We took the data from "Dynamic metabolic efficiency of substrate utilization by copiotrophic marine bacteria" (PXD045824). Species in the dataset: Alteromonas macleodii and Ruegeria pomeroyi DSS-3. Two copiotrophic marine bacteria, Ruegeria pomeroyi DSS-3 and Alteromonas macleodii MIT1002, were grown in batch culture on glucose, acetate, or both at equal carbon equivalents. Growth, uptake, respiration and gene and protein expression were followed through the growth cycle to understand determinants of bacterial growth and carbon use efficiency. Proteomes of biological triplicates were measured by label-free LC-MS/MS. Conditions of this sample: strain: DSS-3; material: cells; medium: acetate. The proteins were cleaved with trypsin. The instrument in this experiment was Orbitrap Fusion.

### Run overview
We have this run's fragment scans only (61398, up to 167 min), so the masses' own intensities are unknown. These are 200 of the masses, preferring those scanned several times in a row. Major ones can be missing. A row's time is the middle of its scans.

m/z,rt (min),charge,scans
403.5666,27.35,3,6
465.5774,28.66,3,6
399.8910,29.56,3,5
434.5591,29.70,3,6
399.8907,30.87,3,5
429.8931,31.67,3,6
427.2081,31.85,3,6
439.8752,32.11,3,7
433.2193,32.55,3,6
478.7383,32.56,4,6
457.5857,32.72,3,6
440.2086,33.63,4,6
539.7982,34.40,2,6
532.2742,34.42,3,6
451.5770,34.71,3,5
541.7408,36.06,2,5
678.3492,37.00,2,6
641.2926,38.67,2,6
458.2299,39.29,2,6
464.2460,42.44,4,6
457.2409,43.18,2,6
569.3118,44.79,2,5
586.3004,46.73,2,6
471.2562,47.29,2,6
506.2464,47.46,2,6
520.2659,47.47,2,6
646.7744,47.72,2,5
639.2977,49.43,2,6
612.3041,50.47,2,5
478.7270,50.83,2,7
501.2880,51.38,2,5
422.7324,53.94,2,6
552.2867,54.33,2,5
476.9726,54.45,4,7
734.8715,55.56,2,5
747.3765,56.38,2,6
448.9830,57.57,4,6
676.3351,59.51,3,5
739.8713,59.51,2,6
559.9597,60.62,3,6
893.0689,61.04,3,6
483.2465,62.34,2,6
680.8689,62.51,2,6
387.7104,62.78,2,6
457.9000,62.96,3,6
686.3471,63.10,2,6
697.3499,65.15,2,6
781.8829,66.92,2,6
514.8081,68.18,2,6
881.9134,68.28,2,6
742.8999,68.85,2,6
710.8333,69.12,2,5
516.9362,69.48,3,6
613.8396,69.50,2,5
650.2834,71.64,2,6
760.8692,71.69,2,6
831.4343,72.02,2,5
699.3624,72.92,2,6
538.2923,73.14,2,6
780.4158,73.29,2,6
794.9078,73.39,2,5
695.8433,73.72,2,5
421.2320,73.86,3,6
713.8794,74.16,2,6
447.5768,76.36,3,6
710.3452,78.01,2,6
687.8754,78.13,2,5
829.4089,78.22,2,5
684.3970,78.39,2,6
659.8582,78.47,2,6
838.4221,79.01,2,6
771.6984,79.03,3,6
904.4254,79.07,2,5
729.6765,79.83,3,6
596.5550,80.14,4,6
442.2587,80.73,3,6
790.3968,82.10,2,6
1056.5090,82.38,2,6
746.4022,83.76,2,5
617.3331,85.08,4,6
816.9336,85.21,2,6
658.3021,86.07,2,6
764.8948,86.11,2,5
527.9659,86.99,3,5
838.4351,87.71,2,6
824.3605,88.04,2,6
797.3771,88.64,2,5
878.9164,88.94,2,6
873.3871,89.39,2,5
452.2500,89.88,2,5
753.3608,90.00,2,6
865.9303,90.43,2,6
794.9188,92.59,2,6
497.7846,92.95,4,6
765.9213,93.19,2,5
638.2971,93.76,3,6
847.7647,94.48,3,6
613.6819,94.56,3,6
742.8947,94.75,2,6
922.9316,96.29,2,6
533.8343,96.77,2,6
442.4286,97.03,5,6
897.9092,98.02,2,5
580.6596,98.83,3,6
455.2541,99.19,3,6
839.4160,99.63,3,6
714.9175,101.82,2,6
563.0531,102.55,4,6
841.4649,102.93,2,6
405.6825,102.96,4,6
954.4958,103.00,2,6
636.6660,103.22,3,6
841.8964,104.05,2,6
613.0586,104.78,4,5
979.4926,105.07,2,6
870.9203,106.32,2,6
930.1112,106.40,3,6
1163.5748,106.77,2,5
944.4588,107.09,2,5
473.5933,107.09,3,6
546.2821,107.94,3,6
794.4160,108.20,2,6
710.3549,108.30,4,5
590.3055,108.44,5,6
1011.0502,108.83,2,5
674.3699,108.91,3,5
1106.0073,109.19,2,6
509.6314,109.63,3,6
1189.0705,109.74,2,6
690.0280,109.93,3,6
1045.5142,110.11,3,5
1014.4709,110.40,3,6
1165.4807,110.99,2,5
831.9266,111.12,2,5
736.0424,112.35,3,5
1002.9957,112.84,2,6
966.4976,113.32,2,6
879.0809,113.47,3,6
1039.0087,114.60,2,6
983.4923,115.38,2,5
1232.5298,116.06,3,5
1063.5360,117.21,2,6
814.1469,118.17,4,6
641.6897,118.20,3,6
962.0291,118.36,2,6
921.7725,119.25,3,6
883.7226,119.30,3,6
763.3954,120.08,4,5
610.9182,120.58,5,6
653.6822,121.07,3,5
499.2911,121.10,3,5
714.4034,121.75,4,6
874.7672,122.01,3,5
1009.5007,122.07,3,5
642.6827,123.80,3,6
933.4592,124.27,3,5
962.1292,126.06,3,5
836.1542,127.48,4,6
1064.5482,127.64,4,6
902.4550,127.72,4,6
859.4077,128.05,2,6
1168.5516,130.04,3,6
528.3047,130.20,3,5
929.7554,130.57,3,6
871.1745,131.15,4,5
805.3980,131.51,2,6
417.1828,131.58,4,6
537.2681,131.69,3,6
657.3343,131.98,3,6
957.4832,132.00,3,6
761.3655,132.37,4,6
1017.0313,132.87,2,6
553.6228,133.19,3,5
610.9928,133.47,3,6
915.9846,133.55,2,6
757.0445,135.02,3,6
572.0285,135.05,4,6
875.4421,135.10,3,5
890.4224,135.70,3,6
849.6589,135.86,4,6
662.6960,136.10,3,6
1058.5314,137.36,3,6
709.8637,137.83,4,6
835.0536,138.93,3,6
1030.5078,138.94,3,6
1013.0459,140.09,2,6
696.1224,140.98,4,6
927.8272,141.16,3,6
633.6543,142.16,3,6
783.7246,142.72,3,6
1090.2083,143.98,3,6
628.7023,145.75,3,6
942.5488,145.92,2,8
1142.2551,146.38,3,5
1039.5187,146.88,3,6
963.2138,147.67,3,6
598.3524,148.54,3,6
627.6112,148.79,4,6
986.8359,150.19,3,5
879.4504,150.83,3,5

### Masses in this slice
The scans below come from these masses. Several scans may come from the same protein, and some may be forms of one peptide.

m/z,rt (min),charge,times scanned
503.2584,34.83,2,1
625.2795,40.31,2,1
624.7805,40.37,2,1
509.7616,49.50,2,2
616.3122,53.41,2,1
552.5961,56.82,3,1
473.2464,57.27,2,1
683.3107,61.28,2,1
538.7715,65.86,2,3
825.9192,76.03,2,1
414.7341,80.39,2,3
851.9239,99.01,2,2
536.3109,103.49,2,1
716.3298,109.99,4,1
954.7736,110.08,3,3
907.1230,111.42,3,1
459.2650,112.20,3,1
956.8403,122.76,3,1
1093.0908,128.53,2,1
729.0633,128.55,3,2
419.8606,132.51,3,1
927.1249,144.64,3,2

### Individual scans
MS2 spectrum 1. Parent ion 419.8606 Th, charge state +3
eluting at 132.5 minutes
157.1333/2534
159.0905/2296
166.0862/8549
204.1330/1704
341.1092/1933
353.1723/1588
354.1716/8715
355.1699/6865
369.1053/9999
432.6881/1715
Peak identities: no ion series assigned
Putative peptide: no confident match

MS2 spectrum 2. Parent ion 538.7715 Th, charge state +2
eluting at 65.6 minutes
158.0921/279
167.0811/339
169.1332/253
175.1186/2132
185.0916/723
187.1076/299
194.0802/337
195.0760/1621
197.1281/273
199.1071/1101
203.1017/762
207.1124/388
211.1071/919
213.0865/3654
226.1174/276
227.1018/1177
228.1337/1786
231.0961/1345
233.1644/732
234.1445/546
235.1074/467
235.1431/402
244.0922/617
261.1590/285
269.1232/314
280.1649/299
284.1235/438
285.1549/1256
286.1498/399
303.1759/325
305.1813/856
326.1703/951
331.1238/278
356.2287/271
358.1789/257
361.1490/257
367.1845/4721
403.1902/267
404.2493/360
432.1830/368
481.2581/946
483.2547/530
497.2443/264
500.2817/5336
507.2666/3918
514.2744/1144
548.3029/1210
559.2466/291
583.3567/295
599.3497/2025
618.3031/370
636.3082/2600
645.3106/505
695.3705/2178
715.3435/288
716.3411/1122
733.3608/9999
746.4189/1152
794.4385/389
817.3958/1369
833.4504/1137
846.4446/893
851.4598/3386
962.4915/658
Peak identities: 158.09 y1-NH3, 175.12 y1, 244.09 b3, 286.15 y2-H2O, 331.12 b4, 483.25 y4-NH3, 500.28 y4, 559.25 b6-H2O, 599.35 y5, 746.42 y6, 833.45 y7
Putative peptide: AGDSFVPVER
Probability correct: 0.95
Other candidates: none
Protein: Chaperone protein ClpB (clpB, Q5LND5)
Further peaks fit a co-eluting peptide: ETLPEGFQR/2 at m/z 538.77, with 231.10 b2, 303.18 y2, 507.27 y4, 636.31 y5, 733.36 y6, 846.44 y7

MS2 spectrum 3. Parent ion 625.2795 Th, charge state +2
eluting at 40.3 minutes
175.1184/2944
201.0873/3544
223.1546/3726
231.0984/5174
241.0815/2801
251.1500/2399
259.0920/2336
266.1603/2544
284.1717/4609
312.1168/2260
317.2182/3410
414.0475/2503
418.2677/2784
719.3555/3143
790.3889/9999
Peak identities: 201.09 int(EA), 231.10 a2, 241.08 b2-H2O, 259.09 b2, 312.12 b3-H2O, 317.22 y3, 418.27 y4, 719.36 y7, 790.39 y8
Putative peptide: EEAEAGEDTGLK picked at isotope +1
Probability correct: 0.90
Other candidates: none
Protein: Chaperone protein ClpB (clpB, Q5LND5)

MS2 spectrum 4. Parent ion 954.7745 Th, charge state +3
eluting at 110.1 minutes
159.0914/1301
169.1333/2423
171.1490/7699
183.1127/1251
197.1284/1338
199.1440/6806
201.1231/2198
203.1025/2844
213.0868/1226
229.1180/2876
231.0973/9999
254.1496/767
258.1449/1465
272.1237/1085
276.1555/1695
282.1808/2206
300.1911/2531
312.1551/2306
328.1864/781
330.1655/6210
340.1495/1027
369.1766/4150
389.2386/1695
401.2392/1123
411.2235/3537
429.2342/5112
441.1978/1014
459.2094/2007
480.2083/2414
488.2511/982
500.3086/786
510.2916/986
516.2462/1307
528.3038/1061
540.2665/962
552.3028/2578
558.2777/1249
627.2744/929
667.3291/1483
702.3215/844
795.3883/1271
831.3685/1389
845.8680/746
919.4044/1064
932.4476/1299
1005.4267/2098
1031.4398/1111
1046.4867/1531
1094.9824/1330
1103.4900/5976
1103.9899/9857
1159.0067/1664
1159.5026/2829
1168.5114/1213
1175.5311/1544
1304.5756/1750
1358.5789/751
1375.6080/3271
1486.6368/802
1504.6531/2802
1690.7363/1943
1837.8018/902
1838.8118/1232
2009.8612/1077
Peak identities: 159.09 immonium W, 169.13 int(PV-CO), 171.15 a2, 183.11 int(VT-H2O), 197.13 int(PV), 199.14 b2, 201.12 int(VT), 203.10 int(TE-CO), 213.09 int(TE-H2O), 229.12 int(EV), 231.10 int(TE), 254.15 int(PVG), 258.14 y2-H2O, 272.12 int(VGD), 276.16 y2, 282.18 b3-H2O, 300.19 b3, 312.16 int(VTE-H2O), 330.17 int(VTE), 369.18 int(PVGD), 389.24 y3, 401.24 a4, 411.22 b4-H2O, 429.23 b4, 459.21 int(TEVE), 500.31 a5, 510.29 b5-H2O, 516.25 int(PVGDF), 528.30 b5, 552.30 y4, 667.33 y5, 702.32 int(PVGDFW), 795.39 y6, 845.87 y13 2+, 919.40 y14 2+, 932.45 y7, 1005.43 y16 2+, 1046.49 y8, 1094.98 y18-NH3 2+, 1103.49 y18 2+, 1103.99 y18 2+ isotope, 1159.01 y19-H2O 2+, 1159.50 y19-NH3 2+, 1175.53 y9, 1304.58 y10, 1358.58 y11-NH3, 1375.61 y11, 1486.64 y12-H2O, 1504.65 y12, 1690.74 y13, 1837.80 y14, 1838.81 y14 isotope, 2009.86 y16
Putative peptide: VVTEVEPVGDFWEAEENHQDYLEK
Probability correct: 0.99
Other candidates: none
Protein: Peptide methionine sulfoxide reductase MsrA (msrA-2, Q5LM24)

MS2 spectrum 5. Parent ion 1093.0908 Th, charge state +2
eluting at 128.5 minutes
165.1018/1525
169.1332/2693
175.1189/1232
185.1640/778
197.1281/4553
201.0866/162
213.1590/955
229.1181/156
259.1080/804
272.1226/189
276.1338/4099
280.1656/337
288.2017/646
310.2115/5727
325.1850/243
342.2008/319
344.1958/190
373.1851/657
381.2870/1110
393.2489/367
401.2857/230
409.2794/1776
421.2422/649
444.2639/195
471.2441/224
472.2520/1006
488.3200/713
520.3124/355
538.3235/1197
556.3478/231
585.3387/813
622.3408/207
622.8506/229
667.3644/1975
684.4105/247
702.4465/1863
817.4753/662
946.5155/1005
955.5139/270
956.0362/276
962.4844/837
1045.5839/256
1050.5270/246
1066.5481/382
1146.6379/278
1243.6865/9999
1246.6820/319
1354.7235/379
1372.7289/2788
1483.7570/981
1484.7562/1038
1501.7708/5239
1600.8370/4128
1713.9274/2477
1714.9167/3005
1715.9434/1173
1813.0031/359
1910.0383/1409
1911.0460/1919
Peak identities: 169.13 int(PV-CO), 175.12 y1, 185.16 int(VL-CO), 197.13 int(PV), 213.16 int(VL), 229.12 int(VE), 259.11 b2-NH3, 276.13 b2, 288.20 y2, 310.21 int(PVL), 325.19 int(QPV), 342.20 int(LVE), 373.19 b3, 401.29 y3, 409.28 int(PVLV), 471.24 int(LVEE), 472.25 b4, 488.32 y4, 538.32 int(PVLVE), 585.34 b5, 622.34 y11 2+, 667.36 int(PVLVEE), 684.41 b6, 702.45 y6, 817.48 y7, 946.52 y8, 955.51 y17 2+, 1045.58 y9, 1146.64 y10, 1243.69 y11, 1354.72 y12-H2O, 1372.73 y12, 1484.76 y13-NH3, 1501.77 y13, 1600.84 y14, 1713.93 y15, 1714.92 y15 isotope, 1813.00 y16, 1910.04 y17, 1911.05 y17 isotope
Putative peptide: FQPVLVEEPTVEDTISILR
Probability correct: 0.99
Other candidates: none
Protein: Chaperone protein ClpB (clpB, Q5LND5)

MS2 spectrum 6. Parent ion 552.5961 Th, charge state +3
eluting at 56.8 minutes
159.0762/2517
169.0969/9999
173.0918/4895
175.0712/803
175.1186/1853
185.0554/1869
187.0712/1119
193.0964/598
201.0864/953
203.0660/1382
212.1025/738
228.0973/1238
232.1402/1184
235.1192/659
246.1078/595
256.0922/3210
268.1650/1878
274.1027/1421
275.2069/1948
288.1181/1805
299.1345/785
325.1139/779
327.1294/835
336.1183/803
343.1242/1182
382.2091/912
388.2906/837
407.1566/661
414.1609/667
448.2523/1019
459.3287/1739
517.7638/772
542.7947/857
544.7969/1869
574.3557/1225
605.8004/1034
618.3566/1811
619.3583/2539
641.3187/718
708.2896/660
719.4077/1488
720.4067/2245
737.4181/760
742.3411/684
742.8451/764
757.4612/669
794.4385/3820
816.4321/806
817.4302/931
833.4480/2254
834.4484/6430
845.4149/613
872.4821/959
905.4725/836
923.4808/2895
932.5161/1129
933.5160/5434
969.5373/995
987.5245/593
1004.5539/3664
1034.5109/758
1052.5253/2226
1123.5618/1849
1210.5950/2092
Peak identities: 173.09 b2, 228.10 int(SAS-H2O), 246.11 int(SAS), 256.09 int(ADS-H2O), 274.10 int(ADS), 275.21 y2, 288.12 b3, 336.12 int(GYD), 388.29 y3, 407.16 int(GYDA), 459.33 y4, 517.76 y9-H2O 2+, 574.36 y5, 605.80 y11 2+, 641.32 y12 2+, 719.41 y6-H2O, 737.42 y6, 742.34 y14 2+, 742.85 y14 2+ isotope, 794.44 y7, 905.47 y8-H2O, 923.48 y8, 1034.51 y9-H2O, 1052.53 y9, 1123.56 y10, 1210.60 y11
Putative peptide: TADSASAEEGYDALKK
Probability correct: 0.99
Other candidates: none
Protein: Chaperone protein ClpB (clpB, Q5LND5)

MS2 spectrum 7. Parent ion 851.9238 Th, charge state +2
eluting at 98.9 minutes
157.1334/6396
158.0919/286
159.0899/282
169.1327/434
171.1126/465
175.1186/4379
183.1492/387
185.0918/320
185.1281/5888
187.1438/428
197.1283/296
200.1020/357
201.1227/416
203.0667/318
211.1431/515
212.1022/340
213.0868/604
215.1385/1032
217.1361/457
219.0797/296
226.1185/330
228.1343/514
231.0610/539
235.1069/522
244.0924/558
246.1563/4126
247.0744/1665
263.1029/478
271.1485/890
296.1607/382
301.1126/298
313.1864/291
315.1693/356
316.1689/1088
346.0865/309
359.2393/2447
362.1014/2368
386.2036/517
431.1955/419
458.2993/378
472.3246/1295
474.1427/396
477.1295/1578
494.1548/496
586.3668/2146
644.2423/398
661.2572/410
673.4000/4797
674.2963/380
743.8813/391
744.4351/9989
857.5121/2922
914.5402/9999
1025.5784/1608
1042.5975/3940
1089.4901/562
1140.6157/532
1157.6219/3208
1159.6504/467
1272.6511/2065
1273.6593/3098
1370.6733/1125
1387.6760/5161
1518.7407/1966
Peak identities: 157.13 a2, 158.09 y1-NH3, 171.11 int(GL), 175.12 y1, 185.13 b2, 203.07 int(DD-CO), 219.08 int(MD-CO), 228.13 int(NL), 231.06 int(DD), 244.09 int(DQ), 246.16 y2, 247.07 int(MD), 301.11 int(DQG), 316.17 b3, 346.09 int(DDD), 359.24 y3, 362.10 int(MDD), 386.20 int(LASN), 431.20 b4, 472.32 y4, 474.14 int(DDDQ), 477.13 int(MDDD), 586.37 y5, 673.40 y6, 744.44 y7, 857.51 y8, 914.54 y9, 1025.58 y10-NH3, 1042.60 y10, 1157.62 y11, 1272.65 y12, 1273.66 y12 isotope, 1387.68 y13
Putative peptide: ALMDDDQGLASNLIAR
Probability correct: 0.99
Other candidates: none
Protein: Chaperone protein ClpB (clpB, Q5LND5)

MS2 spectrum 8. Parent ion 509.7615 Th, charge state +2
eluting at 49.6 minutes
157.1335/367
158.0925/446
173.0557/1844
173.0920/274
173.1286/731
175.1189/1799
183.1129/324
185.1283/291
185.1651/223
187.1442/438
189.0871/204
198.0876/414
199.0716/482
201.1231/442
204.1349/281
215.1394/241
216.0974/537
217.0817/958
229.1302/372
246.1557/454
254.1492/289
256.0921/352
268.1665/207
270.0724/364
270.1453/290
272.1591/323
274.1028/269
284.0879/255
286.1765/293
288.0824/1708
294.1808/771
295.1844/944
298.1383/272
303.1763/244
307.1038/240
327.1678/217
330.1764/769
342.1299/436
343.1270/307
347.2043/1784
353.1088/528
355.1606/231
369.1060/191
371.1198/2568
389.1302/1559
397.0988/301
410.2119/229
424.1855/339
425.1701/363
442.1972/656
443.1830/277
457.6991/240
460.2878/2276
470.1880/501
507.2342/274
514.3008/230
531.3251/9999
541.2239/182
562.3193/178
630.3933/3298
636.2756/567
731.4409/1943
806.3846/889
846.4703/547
Peak identities: 157.13 int(AI-CO), 158.09 y1-NH3, 173.06 b2, 173.09 int(TA), 173.13 int(TV-CO), 175.12 y1, 183.11 int(TV-H2O), 185.13 int(AI), 187.14 int(IT-CO), 189.09 int(DT-CO), 199.07 int(DT-H2O), 201.12 int(TV), 215.14 int(IT), 217.08 int(DT), 229.13 y2-NH3, 246.16 y2, 254.15 int(TVA-H2O), 256.09 int(GDT-H2O), 268.17 int(AIT-H2O), 270.07 b3-H2O, 272.16 int(TVA), 274.10 int(GDT), 286.18 int(AIT), 288.08 b3, 330.18 y3-NH3, 347.20 y3, 371.12 b4-H2O, 389.13 b4, 460.29 y4, 470.19 b5-H2O, 514.30 y5-NH3, 531.33 y5, 541.22 b6-H2O, 630.39 y6, 731.44 y7, 846.47 y8
Putative peptide: DGDTVAITAR
Probability correct: 0.99
Other candidates: none
Protein: Chaperone protein ClpB (clpB, Q5LND5)

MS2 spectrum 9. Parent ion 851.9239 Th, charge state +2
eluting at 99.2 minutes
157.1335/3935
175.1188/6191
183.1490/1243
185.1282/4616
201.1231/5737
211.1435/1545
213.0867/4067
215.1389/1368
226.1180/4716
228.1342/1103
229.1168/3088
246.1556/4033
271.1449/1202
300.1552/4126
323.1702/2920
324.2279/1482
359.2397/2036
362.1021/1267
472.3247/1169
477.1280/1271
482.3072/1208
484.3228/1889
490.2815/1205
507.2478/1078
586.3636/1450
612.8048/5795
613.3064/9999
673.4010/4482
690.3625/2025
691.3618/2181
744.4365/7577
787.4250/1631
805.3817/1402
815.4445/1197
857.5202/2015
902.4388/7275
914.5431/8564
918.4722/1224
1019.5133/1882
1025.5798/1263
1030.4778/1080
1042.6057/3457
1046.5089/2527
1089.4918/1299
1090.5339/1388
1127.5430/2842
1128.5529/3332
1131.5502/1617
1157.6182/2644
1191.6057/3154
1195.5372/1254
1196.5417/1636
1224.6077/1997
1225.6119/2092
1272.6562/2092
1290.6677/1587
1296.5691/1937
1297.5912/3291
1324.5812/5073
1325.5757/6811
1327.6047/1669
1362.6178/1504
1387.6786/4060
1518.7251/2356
The same precursor as scan 7 and at about the same time. The peaks in common include that scan's y6, y7, y8, y9, y10, y11, y12 and y13.
Peak identities: 157.13 a2, 175.12 y1, 185.13 b2, 246.16 y2, 359.24 y3, 362.10 int(MDD), 472.32 y4, 477.13 int(MDDD), 586.36 y5, 673.40 y6, 744.44 y7, 857.52 y8, 914.54 y9, 1025.58 y10-NH3, 1042.61 y10, 1157.62 y11, 1272.66 y12, 1387.68 y13, 1518.73 y14
Putative peptide: ALMDDDQGLASNLIAR
Probability correct: 0.99
Other candidates: none
Protein: Chaperone protein ClpB (clpB, Q5LND5)

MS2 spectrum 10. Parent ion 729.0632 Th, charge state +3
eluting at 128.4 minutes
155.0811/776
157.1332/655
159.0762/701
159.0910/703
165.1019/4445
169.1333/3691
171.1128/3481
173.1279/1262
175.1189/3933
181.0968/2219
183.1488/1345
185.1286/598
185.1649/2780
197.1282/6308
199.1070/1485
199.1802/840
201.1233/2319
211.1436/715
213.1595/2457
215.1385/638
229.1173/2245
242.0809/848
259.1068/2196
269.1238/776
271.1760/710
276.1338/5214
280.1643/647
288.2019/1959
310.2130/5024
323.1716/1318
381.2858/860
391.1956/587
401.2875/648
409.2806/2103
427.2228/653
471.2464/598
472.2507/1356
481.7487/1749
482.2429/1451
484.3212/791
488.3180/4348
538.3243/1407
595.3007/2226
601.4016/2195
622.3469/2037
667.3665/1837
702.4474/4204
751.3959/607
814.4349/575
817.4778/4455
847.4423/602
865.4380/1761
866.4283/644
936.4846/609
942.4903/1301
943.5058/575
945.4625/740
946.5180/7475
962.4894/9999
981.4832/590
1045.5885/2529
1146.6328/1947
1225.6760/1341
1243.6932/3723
Same neutral mass as scan 5, at another charge and at about the same time. The peaks in common include that scan's y4, y6, y7, y8, y9, y10, y11 and y11 2+.
Peak identities: 175.12 y1, 259.11 b2-NH3, 271.18 y2-NH3, 276.13 b2, 288.20 y2, 310.21 int(PVL), 401.29 y3, 409.28 int(PVLV), 471.25 int(LVEE), 472.25 b4, 488.32 y4, 538.32 int(PVLVE), 601.40 y5, 622.35 y11 2+, 667.37 int(PVLVEE), 702.45 y6, 751.40 y13 2+, 817.48 y7, 942.49 b8, 946.52 y8, 1045.59 y9, 1146.63 y10, 1225.68 y11-H2O, 1243.69 y11
Putative peptide: FQPVLVEEPTVEDTISILR
Probability correct: 0.99
Other candidates: none
Protein: Chaperone protein ClpB (clpB, Q5LND5)

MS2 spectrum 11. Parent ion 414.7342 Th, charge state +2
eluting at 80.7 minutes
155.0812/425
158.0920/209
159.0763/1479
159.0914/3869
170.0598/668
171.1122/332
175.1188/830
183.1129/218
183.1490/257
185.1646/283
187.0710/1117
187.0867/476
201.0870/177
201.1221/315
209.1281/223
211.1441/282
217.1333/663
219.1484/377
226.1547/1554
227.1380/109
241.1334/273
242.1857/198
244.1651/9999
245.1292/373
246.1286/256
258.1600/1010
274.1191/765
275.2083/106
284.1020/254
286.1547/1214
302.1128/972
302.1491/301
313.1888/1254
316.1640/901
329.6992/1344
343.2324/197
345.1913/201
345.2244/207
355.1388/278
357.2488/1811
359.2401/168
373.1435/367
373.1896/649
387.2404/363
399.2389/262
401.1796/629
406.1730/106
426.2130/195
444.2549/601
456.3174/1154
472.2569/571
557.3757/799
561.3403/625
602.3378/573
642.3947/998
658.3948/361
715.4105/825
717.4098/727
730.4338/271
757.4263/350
Peak identities: 159.08 a2, 159.09 immonium W, 183.15 int(LP-CO), 187.07 b2, 211.14 int(LP), 226.15 y2-H2O, 227.14 y2-NH3, 244.17 y2, 258.16 int(WV-CO), 274.12 int(DW-CO), 286.15 int(WV), 302.11 int(DW), 313.19 y5-NH3 2+, 355.14 b3-H2O, 357.25 y3, 399.24 int(WVL), 401.18 int(DWV), 456.32 y4, 642.39 y5, 757.43 y6
Putative peptide: ADWVLPK
Probability correct: 0.99
Other candidates: none
Protein: Peptide methionine sulfoxide reductase MsrA (msrA-2, Q5LM24)

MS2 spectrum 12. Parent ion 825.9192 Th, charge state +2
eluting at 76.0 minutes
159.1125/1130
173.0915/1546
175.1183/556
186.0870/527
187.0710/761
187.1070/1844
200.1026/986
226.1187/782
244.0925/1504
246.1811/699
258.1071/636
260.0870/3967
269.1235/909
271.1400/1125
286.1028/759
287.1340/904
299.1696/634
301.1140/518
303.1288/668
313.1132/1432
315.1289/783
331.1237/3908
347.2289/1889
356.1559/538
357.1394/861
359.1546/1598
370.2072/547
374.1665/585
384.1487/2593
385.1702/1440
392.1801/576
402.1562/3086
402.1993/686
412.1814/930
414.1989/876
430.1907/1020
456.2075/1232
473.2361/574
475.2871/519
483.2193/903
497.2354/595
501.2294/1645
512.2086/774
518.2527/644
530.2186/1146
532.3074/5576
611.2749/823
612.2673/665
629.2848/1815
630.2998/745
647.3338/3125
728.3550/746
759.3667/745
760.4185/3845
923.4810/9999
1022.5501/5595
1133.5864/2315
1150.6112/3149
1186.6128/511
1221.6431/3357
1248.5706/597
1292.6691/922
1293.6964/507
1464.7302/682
Peak identities: 159.11 a2, 186.09 int(GQ), 187.07 int(DA), 187.11 b2, 200.10 int(AQ), 226.12 b3-H2O, 244.09 int(GDA), 246.18 y2, 258.11 int(DAA), 260.09 int(SGD), 269.12 int(GQT-H2O), 271.14 int(AAQ), 287.13 int(GQT), 299.17 int(AQV), 301.11 int(DGQ), 315.13 int(GDAA), 331.12 int(SGDA), 347.23 y3, 359.15 b4, 370.21 int(AAQV), 392.18 int(YLD), 402.20 a5, 412.18 b5-H2O, 414.20 int(LDGQ), 430.19 b5, 473.24 a6, 475.29 y4, 483.22 b6-H2O, 501.23 b6, 532.31 y5, 611.27 b7-H2O, 629.28 b7, 647.33 y6, 728.36 b8, 760.42 y7, 923.48 y8, 1022.55 y9, 1133.59 y10-NH3, 1150.61 y10, 1221.64 y11, 1464.73 y14
Putative peptide: VSGDAAQVYLDGQTVK
Probability correct: 0.99
Other candidates: none
Protein: Chaperone protein ClpB (clpB, Q5LND5)

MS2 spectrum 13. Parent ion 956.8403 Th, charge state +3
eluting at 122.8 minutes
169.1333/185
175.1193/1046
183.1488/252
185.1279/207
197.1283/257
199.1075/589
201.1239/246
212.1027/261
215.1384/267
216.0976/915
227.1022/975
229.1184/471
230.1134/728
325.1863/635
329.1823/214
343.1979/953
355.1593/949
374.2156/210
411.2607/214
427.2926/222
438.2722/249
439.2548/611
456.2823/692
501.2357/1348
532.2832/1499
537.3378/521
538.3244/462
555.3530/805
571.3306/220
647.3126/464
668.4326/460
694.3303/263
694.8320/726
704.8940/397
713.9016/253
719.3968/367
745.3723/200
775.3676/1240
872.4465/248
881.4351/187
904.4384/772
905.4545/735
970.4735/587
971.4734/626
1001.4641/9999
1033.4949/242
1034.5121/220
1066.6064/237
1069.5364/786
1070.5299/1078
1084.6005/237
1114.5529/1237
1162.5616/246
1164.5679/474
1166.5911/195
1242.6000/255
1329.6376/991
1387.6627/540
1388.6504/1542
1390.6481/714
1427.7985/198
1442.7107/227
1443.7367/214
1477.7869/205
Peak identities: 175.12 y1, 185.13 int(AL), 197.13 int(TL-H2O), 199.11 int(PE-CO), 201.12 int(LS), 212.10 b2-H2O, 215.14 int(TL), 216.10 int(SQ), 227.10 int(PE), 230.11 b2, 325.19 b3-H2O, 329.18 int(LSQ), 343.20 b3, 355.16 int(PEGA), 374.22 y3, 427.29 int(TLIV), 438.27 b4-H2O, 439.25 b4-NH3, 456.28 b4, 501.24 y10 2+, 532.28 y5, 537.34 b5-H2O, 538.32 b5-NH3, 555.35 b5, 647.31 y6, 668.43 b6, 775.37 y8, 1001.46 y10, 1066.61 b10-NH3, 1114.55 y11, 1242.60 y12, 1329.64 y13, 1442.71 y14
Putative peptide: QTLIVLTSNLGSQALSQLPEGADSAQAR
Probability correct: 0.99
Other candidates: none
Protein: Chaperone protein ClpB (clpB, Q5LND5)

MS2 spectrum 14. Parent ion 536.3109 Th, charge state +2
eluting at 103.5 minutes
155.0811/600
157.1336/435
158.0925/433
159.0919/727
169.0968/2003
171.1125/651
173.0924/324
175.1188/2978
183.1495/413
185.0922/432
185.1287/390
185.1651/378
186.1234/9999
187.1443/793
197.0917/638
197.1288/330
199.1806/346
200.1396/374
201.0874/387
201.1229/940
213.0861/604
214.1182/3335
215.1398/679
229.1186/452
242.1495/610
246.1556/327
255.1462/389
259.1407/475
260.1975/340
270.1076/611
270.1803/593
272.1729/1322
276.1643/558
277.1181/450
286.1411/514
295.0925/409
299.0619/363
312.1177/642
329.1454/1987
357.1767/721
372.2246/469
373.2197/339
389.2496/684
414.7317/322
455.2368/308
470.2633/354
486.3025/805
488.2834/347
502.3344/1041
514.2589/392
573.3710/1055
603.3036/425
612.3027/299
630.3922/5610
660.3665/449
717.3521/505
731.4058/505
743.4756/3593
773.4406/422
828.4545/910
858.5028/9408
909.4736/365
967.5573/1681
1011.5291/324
Peak identities: 157.13 int(AL-CO), 158.09 y1-NH3, 171.11 int(LG), 175.12 y1, 185.13 int(AL), 186.12 a2, 187.14 int(LT-CO), 197.09 b2-NH3, 197.13 int(LT-H2O), 201.12 int(DL-CO), 214.12 b2, 215.14 int(LT), 229.12 int(DL), 242.15 int(LGA), 259.14 y2-NH3, 276.16 y2, 286.14 int(DLG), 312.12 b3-NH3, 329.15 b3, 357.18 int(DLGA), 372.22 y3-NH3, 389.25 y3, 502.33 y4, 573.37 y5, 630.39 y6, 743.48 y7, 858.50 y8
Putative peptide: NVDLGALLTR
Probability correct: 0.99
Other candidates: none
Protein: Xylose repressor, putative (SPO0860, Q5LV42)

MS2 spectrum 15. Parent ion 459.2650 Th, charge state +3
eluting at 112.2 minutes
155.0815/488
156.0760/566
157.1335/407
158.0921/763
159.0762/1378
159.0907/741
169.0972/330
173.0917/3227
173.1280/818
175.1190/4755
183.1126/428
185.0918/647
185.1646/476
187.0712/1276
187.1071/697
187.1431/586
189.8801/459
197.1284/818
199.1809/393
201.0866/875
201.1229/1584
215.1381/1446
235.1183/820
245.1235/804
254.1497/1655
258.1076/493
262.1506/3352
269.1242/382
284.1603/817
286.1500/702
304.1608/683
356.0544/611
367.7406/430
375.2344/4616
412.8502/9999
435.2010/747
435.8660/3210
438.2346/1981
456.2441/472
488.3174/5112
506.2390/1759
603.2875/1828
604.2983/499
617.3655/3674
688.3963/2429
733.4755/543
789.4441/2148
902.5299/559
Peak identities: 155.08 b2-H2O, 158.09 y1-NH3, 173.09 b2, 173.13 int(TV-CO), 175.12 y1, 183.11 int(TV-H2O), 187.14 int(TI-CO), 197.13 int(TI-H2O), 201.09 int(AE), 201.12 int(TV), 215.14 int(TI), 245.12 y2-NH3, 254.15 b3-H2O, 262.15 y2, 375.23 y3, 456.24 b5-H2O, 488.32 y4, 617.37 y5, 688.40 precursor 2+, 789.44 y7, 902.53 y8
Putative peptide: ATVTTITAELLSR
Probability correct: 0.99
Other candidates: none
Protein: Xylose repressor, putative (SPO0860, Q5LV42)

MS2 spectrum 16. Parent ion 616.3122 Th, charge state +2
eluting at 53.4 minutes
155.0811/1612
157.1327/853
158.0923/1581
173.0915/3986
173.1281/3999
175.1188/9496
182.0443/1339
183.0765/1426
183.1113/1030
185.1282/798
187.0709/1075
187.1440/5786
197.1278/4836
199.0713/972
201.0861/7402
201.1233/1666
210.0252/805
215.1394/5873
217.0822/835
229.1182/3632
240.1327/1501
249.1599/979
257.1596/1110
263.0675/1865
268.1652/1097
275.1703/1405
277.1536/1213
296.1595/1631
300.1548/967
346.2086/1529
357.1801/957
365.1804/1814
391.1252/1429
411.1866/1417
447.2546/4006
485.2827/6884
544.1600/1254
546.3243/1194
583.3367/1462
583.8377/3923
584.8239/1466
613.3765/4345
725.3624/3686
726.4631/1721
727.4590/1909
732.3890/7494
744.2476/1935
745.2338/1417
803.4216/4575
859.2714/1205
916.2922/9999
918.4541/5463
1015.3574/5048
Peak identities: 173.09 a2, 183.08 b2-H2O, 201.09 b2, 257.16 y2-H2O, 275.17 y2, 296.16 b3-H2O, 300.15 int(ALD), 346.21 y3, 411.19 b4-H2O, 447.25 y4, 546.32 y5, 732.39 y7, 803.42 y8, 918.45 y9
Putative peptide: EALDAGEVTAQK
Probability correct: 0.99
Other candidates: none
Protein: Chaperone protein ClpB (clpB, Q5LND5)

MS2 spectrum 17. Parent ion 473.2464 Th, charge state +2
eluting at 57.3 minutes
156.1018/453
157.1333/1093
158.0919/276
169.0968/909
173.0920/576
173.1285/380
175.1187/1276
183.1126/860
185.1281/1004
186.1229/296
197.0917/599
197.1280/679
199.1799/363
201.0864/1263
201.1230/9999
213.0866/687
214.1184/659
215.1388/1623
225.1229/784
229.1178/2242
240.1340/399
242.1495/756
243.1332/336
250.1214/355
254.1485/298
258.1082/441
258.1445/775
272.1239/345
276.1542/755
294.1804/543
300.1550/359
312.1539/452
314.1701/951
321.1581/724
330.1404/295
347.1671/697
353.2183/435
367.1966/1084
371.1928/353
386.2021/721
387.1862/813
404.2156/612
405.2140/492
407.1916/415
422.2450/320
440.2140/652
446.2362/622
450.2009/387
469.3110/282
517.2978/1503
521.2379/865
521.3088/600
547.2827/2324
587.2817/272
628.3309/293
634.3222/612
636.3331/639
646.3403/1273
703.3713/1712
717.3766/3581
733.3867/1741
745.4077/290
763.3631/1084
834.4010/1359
Peak identities: 201.12 a2, 229.12 b2, 258.14 y2-H2O, 276.15 y2, 300.16 b3, 314.17 int(LAE), 371.19 int(ELQ), 386.20 y3-H2O, 387.19 y3-NH3, 404.22 y3, 517.30 y4, 628.33 y5-H2O, 646.34 y5, 717.38 y6
Putative peptide: DLAELQEK
Probability correct: 0.99
Other candidates: none
Protein: Chaperone protein ClpB (clpB, Q5LND5)

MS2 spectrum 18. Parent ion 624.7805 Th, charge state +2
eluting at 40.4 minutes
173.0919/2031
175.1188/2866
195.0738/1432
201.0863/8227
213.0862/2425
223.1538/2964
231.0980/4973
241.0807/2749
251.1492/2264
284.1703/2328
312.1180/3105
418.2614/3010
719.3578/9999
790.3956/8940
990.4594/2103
Peak identities: 173.09 int(EA-CO), 201.09 int(EA), 231.10 a2, 241.08 b2-H2O, 312.12 b3-H2O, 418.26 y4, 719.36 y7, 790.40 y8, 990.46 y10
Putative peptide: EEAEAGEDTGLK
Probability correct: 0.90
Other candidates: none
Protein: Chaperone protein ClpB (clpB, Q5LND5)

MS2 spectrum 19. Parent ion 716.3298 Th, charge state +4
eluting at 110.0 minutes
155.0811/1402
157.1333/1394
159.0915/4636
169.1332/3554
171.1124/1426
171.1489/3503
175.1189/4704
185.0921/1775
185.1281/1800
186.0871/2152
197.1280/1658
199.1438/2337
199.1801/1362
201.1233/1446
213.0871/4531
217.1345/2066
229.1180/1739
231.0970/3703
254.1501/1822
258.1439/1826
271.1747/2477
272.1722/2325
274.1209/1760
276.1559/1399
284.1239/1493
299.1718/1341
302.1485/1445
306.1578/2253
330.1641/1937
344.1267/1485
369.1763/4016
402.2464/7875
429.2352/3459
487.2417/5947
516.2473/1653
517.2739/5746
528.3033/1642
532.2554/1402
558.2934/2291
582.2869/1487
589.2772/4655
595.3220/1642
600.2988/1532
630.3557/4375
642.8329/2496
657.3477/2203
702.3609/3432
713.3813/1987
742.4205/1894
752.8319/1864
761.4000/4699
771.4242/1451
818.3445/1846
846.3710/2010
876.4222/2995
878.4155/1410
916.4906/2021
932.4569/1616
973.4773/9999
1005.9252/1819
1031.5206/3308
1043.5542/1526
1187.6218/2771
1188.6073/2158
Same neutral mass as scan 4, at another charge and at about the same time. Shared peaks include scan 4's b2, b4, b5, y2 and y7.
Peak identities: 159.09 immonium W, 171.15 a2, 199.14 b2, 258.14 y2-H2O, 276.16 y2, 429.24 b4, 528.30 b5, 657.35 b6, 752.83 y12 2+, 932.46 y7
Putative peptide: VVTEVEPVGDFWEAEENHQDYLEK
Probability correct: 0.90
Other candidates: none
Protein: Peptide methionine sulfoxide reductase MsrA (msrA-2, Q5LM24)
Further peaks fit a co-eluting peptide: GAGLETAILSNGSPDMLDGAVR/3 at m/z 715.36, with 175.12 y1, 186.09 b3, 299.17 b4, 402.25 y4, 517.27 y5, 600.30 b7, 630.36 y6, 713.38 b8, 761.40 y7, 876.42 y8, 973.48 y9

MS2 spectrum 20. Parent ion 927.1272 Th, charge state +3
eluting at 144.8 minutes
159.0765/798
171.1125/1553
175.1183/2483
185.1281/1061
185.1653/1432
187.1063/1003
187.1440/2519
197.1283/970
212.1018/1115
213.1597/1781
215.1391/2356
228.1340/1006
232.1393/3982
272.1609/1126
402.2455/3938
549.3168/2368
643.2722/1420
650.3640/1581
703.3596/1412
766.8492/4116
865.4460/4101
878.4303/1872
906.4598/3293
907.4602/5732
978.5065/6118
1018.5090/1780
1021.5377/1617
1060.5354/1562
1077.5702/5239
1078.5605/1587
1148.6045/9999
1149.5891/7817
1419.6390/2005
Peak identities: 159.08 int(GT), 171.11 int(LG), 175.12 y1, 185.17 int(LV-CO), 187.14 a2, 197.13 b2-H2O, 213.16 int(LV), 215.14 b2, 228.13 int(NL), 232.14 y2, 272.16 b3, 402.25 y4, 549.32 y5, 650.36 y6, 907.46 y8, 978.51 y9, 1060.54 y10-NH3, 1077.57 y10, 1148.60 y11, 1419.64 b13
Putative peptide: TLGTPC[Carbamidomethyl]FIDNDANLVAVAEQTFGLGR
Probability correct: 0.90
Other candidates: none
Protein: Xylose repressor, putative (SPO0860, Q5LV42)

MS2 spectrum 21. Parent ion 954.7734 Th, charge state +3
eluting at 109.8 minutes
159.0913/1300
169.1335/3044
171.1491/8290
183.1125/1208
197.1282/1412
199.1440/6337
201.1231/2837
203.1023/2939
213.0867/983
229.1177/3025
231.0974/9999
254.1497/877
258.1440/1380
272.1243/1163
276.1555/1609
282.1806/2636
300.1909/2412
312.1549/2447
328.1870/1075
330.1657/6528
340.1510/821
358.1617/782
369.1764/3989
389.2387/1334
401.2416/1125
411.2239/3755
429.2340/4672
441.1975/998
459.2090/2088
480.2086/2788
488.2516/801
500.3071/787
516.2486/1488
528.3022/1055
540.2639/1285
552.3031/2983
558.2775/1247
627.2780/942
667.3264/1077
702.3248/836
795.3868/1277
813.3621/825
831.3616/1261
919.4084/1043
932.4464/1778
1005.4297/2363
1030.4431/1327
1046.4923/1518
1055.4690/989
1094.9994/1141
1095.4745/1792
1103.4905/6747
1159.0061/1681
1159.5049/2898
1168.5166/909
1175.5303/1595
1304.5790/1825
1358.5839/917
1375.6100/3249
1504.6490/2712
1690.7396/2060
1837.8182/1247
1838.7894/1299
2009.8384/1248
The same precursor as scan 4 and at about the same time. Shared peaks include that scan's y11, y12, y13, y14, y14 2+, y16, y16 2+ and y18 2+.
Peak identities: 159.09 immonium W, 169.13 int(PV-CO), 171.15 a2, 183.11 int(VT-H2O), 197.13 int(PV), 199.14 b2, 201.12 int(VT), 203.10 int(TE-CO), 213.09 int(TE-H2O), 229.12 int(EV), 231.10 int(TE), 254.15 int(PVG), 258.14 y2-H2O, 272.12 int(VGD), 276.16 y2, 282.18 b3-H2O, 300.19 b3, 312.15 int(VTE-H2O), 330.17 int(VTE), 340.15 int(EVE-H2O), 358.16 int(EVE), 369.18 int(PVGD), 389.24 y3, 401.24 a4, 411.22 b4-H2O, 429.23 b4, 459.21 int(TEVE), 500.31 a5, 516.25 int(PVGDF), 528.30 b5, 552.30 y4, 667.33 y5, 702.32 int(PVGDFW), 795.39 y6, 919.41 y14 2+, 932.45 y7, 1005.43 y16 2+, 1046.49 y8, 1103.49 y18 2+, 1159.01 y19-H2O 2+, 1159.50 y19-NH3 2+, 1175.53 y9, 1304.58 y10, 1375.61 y11, 1504.65 y12, 1690.74 y13, 1837.82 y14, 2009.84 y16
Putative peptide: VVTEVEPVGDFWEAEENHQDYLEK
Probability correct: 0.99
Other candidates: none
Protein: Peptide methionine sulfoxide reductase MsrA (msrA-2, Q5LM24)

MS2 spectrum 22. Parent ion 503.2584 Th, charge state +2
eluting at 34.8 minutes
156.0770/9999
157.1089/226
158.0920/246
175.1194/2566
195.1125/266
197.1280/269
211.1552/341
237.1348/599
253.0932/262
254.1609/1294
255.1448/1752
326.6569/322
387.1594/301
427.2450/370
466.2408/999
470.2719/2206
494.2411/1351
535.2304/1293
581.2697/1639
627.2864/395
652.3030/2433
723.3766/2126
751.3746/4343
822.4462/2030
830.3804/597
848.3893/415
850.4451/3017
Peak identities: 156.08 y1, 237.13 b2-NH3, 254.16 b2, 255.14 y2, 326.66 b6 2+, 466.24 b4, 581.27 b5, 652.30 b6, 723.38 a7, 751.37 b7, 822.45 a8, 850.45 b8
Putative peptide: PRPDDAVVH
Probability correct: 0.99
Other candidates: none
Protein: Chaperone protein ClpB (clpB, Q5LND5)

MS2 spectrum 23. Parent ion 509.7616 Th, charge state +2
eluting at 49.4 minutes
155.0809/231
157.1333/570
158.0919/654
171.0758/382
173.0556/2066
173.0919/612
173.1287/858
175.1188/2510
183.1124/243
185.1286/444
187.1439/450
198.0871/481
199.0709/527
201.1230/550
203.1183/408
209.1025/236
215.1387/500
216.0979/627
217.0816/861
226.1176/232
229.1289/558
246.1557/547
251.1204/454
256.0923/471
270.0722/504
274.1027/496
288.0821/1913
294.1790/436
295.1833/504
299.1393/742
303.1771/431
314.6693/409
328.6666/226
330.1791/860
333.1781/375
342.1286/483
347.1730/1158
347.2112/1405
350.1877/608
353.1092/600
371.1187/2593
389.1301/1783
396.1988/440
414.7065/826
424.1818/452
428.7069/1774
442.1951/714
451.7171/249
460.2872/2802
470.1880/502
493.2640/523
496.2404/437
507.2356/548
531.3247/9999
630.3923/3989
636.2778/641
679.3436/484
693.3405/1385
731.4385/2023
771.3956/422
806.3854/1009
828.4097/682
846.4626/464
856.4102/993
The same precursor as scan 8 and at about the same time. Recurring here: scan 8's b4, y1, y2, y4, y5, y6, y7 and y8.
Peak identities: 155.08 int(TA-H2O), 157.13 int(AI-CO), 158.09 y1-NH3, 173.06 b2, 173.09 int(TA), 173.13 int(TV-CO), 175.12 y1, 183.11 int(TV-H2O), 185.13 int(AI), 187.14 int(IT-CO), 199.07 int(DT-H2O), 201.12 int(TV), 215.14 int(IT), 217.08 int(DT), 229.13 y2-NH3, 246.16 y2, 256.09 int(GDT-H2O), 270.07 b3-H2O, 274.10 int(GDT), 288.08 b3, 330.18 y3-NH3, 371.12 b4-H2O, 389.13 b4, 460.29 y4, 470.19 b5-H2O, 531.32 y5, 630.39 y6, 731.44 y7, 846.46 y8
Putative peptide: DGDTVAITAR
Probability correct: 0.99
Other candidates: none
Protein: Chaperone protein ClpB (clpB, Q5LND5)

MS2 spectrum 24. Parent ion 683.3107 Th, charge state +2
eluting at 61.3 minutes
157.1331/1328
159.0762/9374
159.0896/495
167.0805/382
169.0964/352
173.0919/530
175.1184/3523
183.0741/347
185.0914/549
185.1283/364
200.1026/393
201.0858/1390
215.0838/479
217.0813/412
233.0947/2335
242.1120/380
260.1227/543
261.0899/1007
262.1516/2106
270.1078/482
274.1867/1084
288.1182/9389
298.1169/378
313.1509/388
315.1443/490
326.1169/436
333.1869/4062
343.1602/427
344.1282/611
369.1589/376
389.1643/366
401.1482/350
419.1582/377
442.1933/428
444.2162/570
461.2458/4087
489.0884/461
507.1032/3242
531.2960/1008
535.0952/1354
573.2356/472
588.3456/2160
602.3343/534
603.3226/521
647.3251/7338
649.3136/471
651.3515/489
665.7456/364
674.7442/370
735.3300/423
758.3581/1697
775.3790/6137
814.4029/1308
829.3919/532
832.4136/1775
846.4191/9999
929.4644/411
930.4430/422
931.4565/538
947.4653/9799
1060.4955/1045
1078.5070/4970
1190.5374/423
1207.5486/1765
Peak identities: 159.08 b2, 159.09 immonium W, 173.09 int(TA), 175.12 y1, 183.07 int(AE-H2O), 200.10 int(AQ), 201.09 int(AE), 215.08 int(MT-H2O), 233.09 int(MT), 260.12 a3, 261.09 int(EM), 262.15 y2, 270.11 b3-H2O, 288.12 b3, 315.14 int(QW), 333.19 y3, 401.15 b4-H2O, 419.16 b4, 444.22 y4-NH3, 461.25 y4, 573.24 b6-H2O, 647.33 y5, 758.36 y6-NH3, 775.38 y6, 829.39 y7-NH3, 846.42 y7, 929.46 y8-H2O, 930.44 y8-NH3, 947.47 y8, 1060.50 y9-H2O, 1078.51 y9, 1207.55 y10
Putative peptide: SAEMTAQWQASR
Probability correct: 0.99
Other candidates: none
Protein: Chaperone protein ClpB (clpB, Q5LND5)

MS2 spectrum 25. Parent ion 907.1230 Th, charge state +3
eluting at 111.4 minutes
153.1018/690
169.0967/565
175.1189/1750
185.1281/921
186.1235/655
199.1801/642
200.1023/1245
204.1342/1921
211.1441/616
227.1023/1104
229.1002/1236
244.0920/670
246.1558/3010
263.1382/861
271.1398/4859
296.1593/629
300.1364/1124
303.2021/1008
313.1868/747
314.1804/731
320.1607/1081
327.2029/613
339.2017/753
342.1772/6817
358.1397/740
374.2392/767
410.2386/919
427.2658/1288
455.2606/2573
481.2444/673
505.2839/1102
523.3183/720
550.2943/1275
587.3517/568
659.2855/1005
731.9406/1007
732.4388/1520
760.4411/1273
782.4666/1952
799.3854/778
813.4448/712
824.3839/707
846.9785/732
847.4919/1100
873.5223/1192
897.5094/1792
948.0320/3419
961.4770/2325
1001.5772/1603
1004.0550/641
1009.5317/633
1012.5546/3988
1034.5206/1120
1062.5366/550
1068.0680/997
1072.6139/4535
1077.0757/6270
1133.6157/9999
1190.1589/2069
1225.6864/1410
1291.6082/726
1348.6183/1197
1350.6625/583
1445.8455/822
Peak identities: 185.13 b2, 186.12 y2-H2O, 204.13 y2, 300.14 int(APM), 303.20 y3, 313.19 int(IQA), 358.14 int(PEM), 374.24 y4, 410.24 int(IQAP), 481.24 y9 2+, 505.28 y5, 550.29 b5, 659.29 int(PEMVMA), 732.44 a7, 760.44 b7, 824.38 y17 2+, 873.52 b8, 961.48 y9, 1001.58 b9, 1062.54 y10, 1072.61 b10, 1291.61 y13, 1348.62 y14
Putative peptide: LALDHPIIQAPMAGGGDTPEMVMAVGK
Probability correct: 0.99
Other candidates: none
Protein: Nitronate monooxygenase (SPOA0325, Q5LKQ6)
Further peaks fit a co-eluting peptide: AAQAILEETTETPILIGRPEVIEAR/3 at m/z 907.50, with 175.12 y1, 246.16 y2, 271.14 b3, 342.18 b4, 455.26 b5, 587.35 y5, 813.44 y7

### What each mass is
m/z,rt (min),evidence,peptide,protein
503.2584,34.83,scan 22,PRPDDAVVH,clpB
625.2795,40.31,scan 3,EEAEAGEDTGLK picked at isotope +1,clpB
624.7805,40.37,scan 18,EEAEAGEDTGLK,clpB
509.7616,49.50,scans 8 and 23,DGDTVAITAR,clpB
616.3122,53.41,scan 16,EALDAGEVTAQK,clpB
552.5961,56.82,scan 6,TADSASAEEGYDALKK,clpB
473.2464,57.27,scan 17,DLAELQEK,clpB
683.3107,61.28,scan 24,SAEMTAQWQASR,clpB
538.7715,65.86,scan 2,AGDSFVPVER,clpB
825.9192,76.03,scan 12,VSGDAAQVYLDGQTVK,clpB
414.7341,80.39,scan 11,ADWVLPK,msrA-2
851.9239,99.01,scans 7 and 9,ALMDDDQGLASNLIAR,clpB
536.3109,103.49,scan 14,NVDLGALLTR,"Xylose repressor, putative (Q5LV42)"
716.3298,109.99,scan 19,VVTEVEPVGDFWEAEENHQDYLEK,msrA-2
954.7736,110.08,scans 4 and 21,VVTEVEPVGDFWEAEENHQDYLEK,msrA-2
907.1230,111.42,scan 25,LALDHPIIQAPMAGGGDTPEMVMAVGK,Nitronate monooxygenase (Q5LKQ6)
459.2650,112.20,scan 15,ATVTTITAELLSR,"Xylose repressor, putative (Q5LV42)"
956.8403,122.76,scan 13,QTLIVLTSNLGSQALSQLPEGADSAQAR,clpB
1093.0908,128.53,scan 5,FQPVLVEEPTVEDTISILR,clpB
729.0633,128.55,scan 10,FQPVLVEEPTVEDTISILR,clpB
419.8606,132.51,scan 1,no label,-
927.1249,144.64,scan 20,TLGTPC[Carbamidomethyl]FIDNDANLVAVAEQTFGLGR,"Xylose repressor, putative (Q5LV42)"

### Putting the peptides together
- Scans 2, 3, 5, 6, 7, 8, 9, 10, 12, 13, 16, 17, 18, 22, 23 and 24: 12 peptides of Chaperone protein ClpB (clpB, Q5LND5). These scans cover residues 37-52, 74-89, 101-110, 124-135, 148-163, 333-351, 447-466, 514-525, 710-737, 839-848 and 864-872 of its 872 residues.
- Scans 4, 11, 19 and 21: 2 peptides of Peptide methionine sulfoxide reductase MsrA (msrA-2, Q5LM24). These scans cover residues 123-146 and 158-164 of its 170 residues.
- Scans 14, 15 and 20: 3 peptides of Xylose repressor, putative (SPO0860, Q5LV42). These scans cover residues 34-46 and 168-203 of its 398 residues.